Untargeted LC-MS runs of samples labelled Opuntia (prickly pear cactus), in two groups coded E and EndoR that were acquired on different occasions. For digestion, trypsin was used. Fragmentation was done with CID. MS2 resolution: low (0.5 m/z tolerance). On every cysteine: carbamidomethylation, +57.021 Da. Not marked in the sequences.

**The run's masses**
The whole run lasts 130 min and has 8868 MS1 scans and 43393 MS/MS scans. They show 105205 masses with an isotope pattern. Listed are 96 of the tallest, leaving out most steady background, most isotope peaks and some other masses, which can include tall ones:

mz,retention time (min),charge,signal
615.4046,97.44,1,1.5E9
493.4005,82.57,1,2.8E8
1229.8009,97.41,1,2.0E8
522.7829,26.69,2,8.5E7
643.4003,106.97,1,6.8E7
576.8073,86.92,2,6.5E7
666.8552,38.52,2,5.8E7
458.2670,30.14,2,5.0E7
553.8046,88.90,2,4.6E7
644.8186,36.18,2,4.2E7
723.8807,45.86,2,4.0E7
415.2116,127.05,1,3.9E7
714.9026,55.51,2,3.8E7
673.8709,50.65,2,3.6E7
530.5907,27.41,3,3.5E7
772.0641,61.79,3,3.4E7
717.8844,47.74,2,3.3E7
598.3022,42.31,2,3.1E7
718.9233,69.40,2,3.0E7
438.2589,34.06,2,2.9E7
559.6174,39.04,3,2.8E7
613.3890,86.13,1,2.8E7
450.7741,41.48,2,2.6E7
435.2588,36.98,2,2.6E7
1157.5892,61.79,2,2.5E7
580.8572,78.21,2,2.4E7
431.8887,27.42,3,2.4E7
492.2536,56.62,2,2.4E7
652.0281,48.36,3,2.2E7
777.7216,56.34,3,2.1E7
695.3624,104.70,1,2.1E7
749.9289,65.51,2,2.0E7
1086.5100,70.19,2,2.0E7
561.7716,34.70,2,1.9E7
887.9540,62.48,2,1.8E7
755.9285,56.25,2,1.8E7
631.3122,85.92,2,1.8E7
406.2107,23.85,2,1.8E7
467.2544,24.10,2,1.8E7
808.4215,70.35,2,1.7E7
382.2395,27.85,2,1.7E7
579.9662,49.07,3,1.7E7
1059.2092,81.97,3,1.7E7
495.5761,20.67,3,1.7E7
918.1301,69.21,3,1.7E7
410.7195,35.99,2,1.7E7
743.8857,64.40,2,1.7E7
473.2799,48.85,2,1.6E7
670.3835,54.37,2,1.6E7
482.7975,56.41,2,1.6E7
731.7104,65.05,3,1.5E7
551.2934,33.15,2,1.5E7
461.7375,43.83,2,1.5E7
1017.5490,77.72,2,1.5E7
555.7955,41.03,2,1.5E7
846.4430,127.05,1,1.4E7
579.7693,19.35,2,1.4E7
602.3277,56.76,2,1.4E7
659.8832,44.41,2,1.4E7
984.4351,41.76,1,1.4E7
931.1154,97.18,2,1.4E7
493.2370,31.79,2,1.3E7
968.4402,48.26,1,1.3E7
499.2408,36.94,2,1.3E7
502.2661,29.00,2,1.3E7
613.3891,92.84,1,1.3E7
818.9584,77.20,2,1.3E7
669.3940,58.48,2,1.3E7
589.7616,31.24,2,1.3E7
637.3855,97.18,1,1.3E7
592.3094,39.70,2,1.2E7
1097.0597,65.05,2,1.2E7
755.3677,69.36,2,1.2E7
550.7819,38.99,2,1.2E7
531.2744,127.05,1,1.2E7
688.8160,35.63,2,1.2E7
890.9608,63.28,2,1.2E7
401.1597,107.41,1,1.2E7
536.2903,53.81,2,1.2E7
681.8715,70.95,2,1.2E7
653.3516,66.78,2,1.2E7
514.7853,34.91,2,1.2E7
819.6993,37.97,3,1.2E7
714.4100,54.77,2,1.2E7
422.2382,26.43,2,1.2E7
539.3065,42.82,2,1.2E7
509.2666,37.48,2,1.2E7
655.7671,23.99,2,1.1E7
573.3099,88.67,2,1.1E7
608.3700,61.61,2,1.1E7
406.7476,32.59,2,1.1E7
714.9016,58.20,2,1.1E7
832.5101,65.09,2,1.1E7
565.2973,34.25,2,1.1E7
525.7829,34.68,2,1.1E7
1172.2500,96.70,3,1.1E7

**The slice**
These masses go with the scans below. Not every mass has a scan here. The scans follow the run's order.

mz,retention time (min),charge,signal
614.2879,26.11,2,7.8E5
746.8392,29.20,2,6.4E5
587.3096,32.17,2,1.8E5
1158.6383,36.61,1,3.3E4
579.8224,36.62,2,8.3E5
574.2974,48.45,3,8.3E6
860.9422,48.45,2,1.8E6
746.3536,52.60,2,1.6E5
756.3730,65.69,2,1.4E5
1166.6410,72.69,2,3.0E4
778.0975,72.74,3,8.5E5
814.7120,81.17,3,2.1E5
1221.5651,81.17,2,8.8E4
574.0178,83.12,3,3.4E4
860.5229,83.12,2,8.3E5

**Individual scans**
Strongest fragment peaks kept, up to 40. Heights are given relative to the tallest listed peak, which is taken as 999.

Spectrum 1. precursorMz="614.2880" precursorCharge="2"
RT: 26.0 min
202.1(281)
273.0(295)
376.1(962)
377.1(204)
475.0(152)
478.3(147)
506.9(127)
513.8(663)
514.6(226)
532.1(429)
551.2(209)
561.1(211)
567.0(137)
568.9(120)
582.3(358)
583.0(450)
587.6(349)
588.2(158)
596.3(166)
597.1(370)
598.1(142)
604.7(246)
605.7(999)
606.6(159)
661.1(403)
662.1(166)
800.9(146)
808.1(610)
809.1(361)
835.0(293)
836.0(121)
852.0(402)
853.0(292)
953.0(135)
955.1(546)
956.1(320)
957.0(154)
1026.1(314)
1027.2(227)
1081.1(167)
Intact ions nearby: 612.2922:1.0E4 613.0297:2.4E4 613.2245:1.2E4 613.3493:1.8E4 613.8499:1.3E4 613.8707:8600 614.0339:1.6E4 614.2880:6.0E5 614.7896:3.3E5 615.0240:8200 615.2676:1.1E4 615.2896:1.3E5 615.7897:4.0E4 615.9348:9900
Marked peaks: 376.1 y3, 475.0 y4, 532.1 y5, 661.1 y6, 808.1 y7, 955.1 y8, 478.3 y8^2, 1026.1 y9, 513.8 y9^2, 273.0 b3, 567.0 b5, 852.0 b8, 953.0 b9, 1081.1 b10, 835.0 b8-NH3, 377.1 y3 M+1, 662.1 y6 M+1, 809.1 y7 M+1, 836.0 b8-NH3 M+1, 956.1 y8 M+1, 1027.2 y9 M+1
Possible identities:
#1 SNAFM(ox)EGVTQK, very strong

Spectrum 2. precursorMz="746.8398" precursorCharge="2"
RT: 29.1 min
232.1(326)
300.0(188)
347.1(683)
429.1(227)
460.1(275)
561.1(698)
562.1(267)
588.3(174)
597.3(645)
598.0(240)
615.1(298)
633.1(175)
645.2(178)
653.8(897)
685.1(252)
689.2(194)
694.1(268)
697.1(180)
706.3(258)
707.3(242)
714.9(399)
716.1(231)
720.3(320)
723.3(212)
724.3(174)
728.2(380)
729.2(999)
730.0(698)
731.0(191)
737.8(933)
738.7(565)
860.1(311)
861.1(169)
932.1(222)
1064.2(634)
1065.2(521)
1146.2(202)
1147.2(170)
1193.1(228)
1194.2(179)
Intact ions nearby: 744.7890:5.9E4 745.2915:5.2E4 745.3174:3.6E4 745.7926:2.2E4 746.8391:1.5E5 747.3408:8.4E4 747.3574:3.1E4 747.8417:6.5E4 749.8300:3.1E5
Marked peaks: 232.1 y2, 347.1 y3, 460.1 y4, 561.1 y5, 689.2 y6, 860.1 y8, 1064.2 y10, 1193.1 y11, 597.3 y11^2, 653.8 y12^2, 300.0 b3, 429.1 b4, 633.1 b6, 932.1 b9, 1146.2 b11, 588.3 y11-H2O^2, 615.1 b6-H2O, 729.2 b7-H2O or y7-NH3, 737.8 parent-H2O^2, 562.1 y5 M+1, 861.1 y8 M+1, 1065.2 y10 M+1, 1147.2 b11 M+1, 1194.2 y11 M+1
Possible identities:
#1 DAIEGM(ox)NGQTLDGR, very strong

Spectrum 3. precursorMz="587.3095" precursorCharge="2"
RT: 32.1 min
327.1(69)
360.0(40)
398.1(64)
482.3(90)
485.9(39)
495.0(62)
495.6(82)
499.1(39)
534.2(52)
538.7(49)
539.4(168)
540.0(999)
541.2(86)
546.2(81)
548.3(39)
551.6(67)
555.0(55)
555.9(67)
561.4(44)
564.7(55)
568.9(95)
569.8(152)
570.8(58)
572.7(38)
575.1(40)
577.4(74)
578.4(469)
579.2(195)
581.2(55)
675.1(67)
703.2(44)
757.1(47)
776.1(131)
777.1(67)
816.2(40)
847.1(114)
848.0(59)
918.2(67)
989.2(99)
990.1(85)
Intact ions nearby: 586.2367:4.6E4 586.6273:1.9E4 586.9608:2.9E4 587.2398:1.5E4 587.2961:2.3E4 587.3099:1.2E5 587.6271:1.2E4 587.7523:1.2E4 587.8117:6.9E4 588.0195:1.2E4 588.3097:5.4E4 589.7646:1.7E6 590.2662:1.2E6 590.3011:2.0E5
Marked peaks: 546.2 y4, 499.1 b5, 482.3 b5-NH3, 578.4 parent-H2O^2
Possible identities:
#1 GQSLLEEIER, very weak
#2 SPRRMELER, very weak
More than one sequence is compatible with the scan.

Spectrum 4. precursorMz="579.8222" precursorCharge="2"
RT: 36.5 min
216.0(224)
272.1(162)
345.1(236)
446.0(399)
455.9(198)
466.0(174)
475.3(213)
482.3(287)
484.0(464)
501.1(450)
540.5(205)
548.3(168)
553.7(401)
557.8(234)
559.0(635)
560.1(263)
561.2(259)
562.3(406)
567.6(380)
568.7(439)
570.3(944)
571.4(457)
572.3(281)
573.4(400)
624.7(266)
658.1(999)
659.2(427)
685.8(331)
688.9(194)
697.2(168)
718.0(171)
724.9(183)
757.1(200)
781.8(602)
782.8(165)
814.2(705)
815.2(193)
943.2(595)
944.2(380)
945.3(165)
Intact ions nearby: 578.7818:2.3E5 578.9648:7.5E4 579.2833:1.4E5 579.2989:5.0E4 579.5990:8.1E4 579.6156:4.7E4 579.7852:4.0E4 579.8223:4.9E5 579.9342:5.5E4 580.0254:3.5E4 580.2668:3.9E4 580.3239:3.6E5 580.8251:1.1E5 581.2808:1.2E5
Marked peaks: 446.0 y4, 559.0 y5, 658.1 y6, 757.1 y7, 814.2 y8, 943.2 y9, 216.0 b2, 345.1 b3, 501.1 b5, 570.3 parent-H2O^2, 560.1 y5 M+1, 659.2 y6 M+1, 815.2 y8 M+1, 944.2 y9 M+1
Possible identities:
#1 TNEGVVLAVEK, very strong

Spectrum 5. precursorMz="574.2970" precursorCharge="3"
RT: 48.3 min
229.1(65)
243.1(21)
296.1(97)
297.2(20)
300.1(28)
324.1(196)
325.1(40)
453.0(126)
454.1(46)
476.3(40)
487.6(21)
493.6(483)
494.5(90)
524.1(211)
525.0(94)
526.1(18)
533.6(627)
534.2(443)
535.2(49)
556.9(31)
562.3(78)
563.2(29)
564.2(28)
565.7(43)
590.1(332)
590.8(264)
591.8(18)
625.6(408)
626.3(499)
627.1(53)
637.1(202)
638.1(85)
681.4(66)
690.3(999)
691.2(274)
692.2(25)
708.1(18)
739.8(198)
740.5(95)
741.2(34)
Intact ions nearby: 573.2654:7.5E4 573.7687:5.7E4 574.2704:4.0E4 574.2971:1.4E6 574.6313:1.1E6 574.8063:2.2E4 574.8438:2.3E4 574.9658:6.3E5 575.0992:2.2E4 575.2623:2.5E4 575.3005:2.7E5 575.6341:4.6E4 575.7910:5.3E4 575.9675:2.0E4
Marked peaks: 476.3 y7^2, 533.6 y8^2, 590.1 y9^2, 626.3 y10^2, 690.3 y11^2, 739.8 y12^2, 493.6 y12^3, 243.1 b2, 562.3 y4-NH3, 681.4 y11-H2O^2, 324.1 b3-H2O, 563.2 y4-NH3 M+1
Possible identities:
#1 ELVEAIDEENKYIR, strong

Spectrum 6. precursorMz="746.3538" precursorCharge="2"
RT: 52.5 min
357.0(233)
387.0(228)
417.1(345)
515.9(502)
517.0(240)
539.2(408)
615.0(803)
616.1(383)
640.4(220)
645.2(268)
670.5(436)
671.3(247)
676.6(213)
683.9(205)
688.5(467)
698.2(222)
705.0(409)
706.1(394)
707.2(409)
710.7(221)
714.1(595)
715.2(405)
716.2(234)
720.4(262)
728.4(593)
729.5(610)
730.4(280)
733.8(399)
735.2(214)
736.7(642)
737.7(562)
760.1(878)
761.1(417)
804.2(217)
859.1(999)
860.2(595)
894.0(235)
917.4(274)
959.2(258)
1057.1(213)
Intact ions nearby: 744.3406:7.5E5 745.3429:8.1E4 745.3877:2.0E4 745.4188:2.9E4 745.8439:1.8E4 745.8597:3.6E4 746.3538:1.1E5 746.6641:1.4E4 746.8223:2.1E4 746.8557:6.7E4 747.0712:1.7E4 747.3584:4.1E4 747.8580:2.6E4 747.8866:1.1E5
Marked peaks: 417.1 y3, 645.2 y5, 760.1 y6, 859.1 y7, 387.0 b3-H2O, 515.9 b4-H2O, 615.0 b5-H2O, 616.1 b5-H2O M+1, 761.1 y6 M+1, 860.2 y7 M+1
Possible identities:
#1 EM(ox)QEVVDDILER, strong

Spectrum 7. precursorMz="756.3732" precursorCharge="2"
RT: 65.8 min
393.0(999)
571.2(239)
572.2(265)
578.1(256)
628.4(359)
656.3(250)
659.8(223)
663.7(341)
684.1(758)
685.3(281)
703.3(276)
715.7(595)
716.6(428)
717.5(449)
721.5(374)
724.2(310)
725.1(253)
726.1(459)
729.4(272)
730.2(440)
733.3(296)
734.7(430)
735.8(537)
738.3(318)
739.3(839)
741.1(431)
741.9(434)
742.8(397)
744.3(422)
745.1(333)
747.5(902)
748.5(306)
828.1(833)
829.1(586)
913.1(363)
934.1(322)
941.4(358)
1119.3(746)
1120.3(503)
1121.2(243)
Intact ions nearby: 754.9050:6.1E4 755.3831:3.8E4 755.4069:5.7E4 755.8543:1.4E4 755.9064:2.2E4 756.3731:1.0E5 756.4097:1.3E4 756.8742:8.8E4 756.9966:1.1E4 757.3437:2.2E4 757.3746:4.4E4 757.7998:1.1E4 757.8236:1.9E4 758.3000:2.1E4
Marked peaks: 393.0 y3, 578.1 y5, 741.1 y6, 828.1 y7, 941.4 y8, 571.2 b6, 684.1 b7, 934.1 b9, 1119.3 b11, 747.5 parent-H2O^2, 685.3 b7 M+1, 1120.3 b11 M+1
Possible identities:
#1 LTGDALLSYGQPNY, strong

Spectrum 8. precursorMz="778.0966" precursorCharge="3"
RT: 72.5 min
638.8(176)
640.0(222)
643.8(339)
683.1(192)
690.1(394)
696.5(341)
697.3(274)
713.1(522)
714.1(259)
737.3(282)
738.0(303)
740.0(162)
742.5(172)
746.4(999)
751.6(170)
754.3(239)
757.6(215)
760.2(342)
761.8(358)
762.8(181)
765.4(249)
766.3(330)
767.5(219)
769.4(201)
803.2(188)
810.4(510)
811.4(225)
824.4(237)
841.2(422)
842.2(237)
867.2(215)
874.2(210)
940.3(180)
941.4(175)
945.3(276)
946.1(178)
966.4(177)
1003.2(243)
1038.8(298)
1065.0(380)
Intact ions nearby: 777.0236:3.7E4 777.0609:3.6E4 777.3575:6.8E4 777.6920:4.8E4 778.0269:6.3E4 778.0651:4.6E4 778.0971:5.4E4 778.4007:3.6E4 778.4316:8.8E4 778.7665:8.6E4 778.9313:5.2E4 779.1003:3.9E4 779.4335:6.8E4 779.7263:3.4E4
Marked peaks: 713.1 y7, 841.2 y8, 746.4 b14^2, 810.4 b15^2, 1065.0 b20^2, 824.4 y8-NH3, 714.1 y7 M+1, 842.2 y8 M+1
Possible identities:
#1 TLTAVHEGILEDLVQPAEIVGK, strong

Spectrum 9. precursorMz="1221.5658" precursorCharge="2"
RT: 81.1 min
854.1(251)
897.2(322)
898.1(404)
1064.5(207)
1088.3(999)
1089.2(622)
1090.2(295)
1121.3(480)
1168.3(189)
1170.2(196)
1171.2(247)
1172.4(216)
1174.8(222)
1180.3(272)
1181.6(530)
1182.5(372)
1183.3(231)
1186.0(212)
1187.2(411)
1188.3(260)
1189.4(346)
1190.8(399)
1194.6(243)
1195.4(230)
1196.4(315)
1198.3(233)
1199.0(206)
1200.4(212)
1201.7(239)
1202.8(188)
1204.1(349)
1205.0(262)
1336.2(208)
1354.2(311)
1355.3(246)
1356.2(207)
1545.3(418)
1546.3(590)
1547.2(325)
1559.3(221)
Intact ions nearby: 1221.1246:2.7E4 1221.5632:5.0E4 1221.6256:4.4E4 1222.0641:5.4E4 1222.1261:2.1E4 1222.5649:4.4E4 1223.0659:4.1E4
Marked peaks: 1088.3 y10, 1187.2 y11, 1545.3 y14, 1064.5 y19^2, 1186.0 y21^2, 897.2 b8, 1354.2 b12, 854.1 y8-NH3, 1336.2 b12-H2O, 1089.2 y10 M+1, 1188.3 y11 M+1, 1355.3 b12 M+1
Possible identities:
#1 ANEYASM(ox)NPNFVGCVENALGIR, weak

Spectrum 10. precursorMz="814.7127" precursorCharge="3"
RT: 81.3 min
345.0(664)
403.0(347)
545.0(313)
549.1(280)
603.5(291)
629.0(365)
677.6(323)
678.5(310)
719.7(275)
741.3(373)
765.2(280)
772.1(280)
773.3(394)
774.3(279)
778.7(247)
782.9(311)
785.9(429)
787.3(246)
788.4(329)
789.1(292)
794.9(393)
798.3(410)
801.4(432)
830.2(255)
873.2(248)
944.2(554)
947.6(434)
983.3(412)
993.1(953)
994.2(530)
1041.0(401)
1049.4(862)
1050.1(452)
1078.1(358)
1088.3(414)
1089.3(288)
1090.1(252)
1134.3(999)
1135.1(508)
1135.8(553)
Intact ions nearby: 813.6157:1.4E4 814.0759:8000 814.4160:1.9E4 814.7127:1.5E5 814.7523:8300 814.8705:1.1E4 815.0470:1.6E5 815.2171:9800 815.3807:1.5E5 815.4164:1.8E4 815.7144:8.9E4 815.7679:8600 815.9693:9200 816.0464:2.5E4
Marked peaks: 345.0 y3, 772.1 y7, 1088.3 y10, 773.3 y14^2, 830.2 y15^2, 947.6 y17^2, 983.3 y18^2, 549.1 b5, 782.9 b7, 677.6 b12^2, 993.1 b18^2, 1049.4 b19^2, 1078.1 b20^2, 1134.3 b21^2, 765.2 b7-H2O or y14-NH3^2, 1089.3 y10 M+1
Possible identities:
#1 ANEYASM(ox)NPNFVGCVENALGIR, strong

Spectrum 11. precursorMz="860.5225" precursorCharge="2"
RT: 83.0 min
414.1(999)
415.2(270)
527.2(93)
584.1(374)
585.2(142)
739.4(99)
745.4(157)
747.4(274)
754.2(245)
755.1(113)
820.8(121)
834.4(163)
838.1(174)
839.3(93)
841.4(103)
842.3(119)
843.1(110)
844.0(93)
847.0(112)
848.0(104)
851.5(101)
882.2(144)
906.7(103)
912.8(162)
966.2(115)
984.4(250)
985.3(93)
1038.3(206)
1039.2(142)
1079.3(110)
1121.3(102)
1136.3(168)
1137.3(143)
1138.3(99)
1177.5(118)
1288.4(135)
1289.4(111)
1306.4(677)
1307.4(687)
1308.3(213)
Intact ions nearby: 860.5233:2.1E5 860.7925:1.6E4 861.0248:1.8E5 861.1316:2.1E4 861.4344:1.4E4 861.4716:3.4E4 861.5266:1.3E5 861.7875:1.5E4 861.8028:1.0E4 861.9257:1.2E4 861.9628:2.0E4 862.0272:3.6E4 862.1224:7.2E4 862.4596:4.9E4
Marked peaks: 414.1 y4, 527.2 y5, 584.1 y6, 754.2 y8, 882.2 y9, 1038.3 y11, 747.4 y16^2, 838.1 b9, 966.2 b10, 1136.3 b12, 1306.4 b14, 1288.4 b14-H2O, 851.5 parent-H2O^2, 415.2 y4 M+1, 585.2 y6 M+1, 755.1 y8 M+1, 839.3 b9 M+1, 1039.2 y11 M+1, 1137.3 b12 M+1, 1289.4 b14-H2O M+1, 1307.4 b14 M+1
Possible identities:
#1 ILGLGDLGVQGIGIPIGK, strong

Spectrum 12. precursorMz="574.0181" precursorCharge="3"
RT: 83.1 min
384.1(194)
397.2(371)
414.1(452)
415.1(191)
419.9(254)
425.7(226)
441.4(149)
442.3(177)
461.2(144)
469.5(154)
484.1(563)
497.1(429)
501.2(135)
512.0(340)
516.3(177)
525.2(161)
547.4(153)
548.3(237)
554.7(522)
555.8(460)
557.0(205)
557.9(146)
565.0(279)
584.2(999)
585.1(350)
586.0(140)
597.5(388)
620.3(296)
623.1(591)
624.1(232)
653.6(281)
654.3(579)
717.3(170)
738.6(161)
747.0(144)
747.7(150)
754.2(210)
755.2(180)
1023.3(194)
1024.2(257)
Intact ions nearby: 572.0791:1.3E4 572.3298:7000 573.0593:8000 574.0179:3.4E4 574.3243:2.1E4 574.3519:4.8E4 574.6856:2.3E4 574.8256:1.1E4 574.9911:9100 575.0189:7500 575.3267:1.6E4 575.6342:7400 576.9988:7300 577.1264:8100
Same neutral mass as scan 11, in a different charge state and at about the same time. The peaks in common include that scan's y4, y6, y8 and y16^2.
Marked peaks: 414.1 y4, 584.2 y6, 754.2 y8, 747.7 y16^2, 397.2 b4, 419.9 b9^2, 484.1 b10^2, 1023.3 b11, 512.0 b11^2, 597.5 b13^2, 585.1 y6 M+1
Possible identities:
#1 ILGLGDLGVQGIGIPIGK, strong

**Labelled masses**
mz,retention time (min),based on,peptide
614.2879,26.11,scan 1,SNAFM(ox)EGVTQK
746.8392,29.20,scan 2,DAIEGM(ox)NGQTLDGR
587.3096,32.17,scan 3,GQSLLEEIER (only a guess)
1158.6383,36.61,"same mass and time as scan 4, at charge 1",TNEGVVLAVEK
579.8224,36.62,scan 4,TNEGVVLAVEK
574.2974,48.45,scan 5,ELVEAIDEENKYIR
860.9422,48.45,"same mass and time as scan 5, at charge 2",ELVEAIDEENKYIR
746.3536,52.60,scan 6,EM(ox)QEVVDDILER
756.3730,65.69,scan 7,LTGDALLSYGQPNY
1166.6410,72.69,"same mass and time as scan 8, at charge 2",TLTAVHEGILEDLVQPAEIVGK
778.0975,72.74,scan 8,TLTAVHEGILEDLVQPAEIVGK
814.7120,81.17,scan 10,ANEYASM(ox)NPNFVGCVENALGIR
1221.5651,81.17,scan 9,ANEYASM(ox)NPNFVGCVENALGIR (uncertain)
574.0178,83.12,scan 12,ILGLGDLGVQGIGIPIGK
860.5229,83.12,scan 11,ILGLGDLGVQGIGIPIGK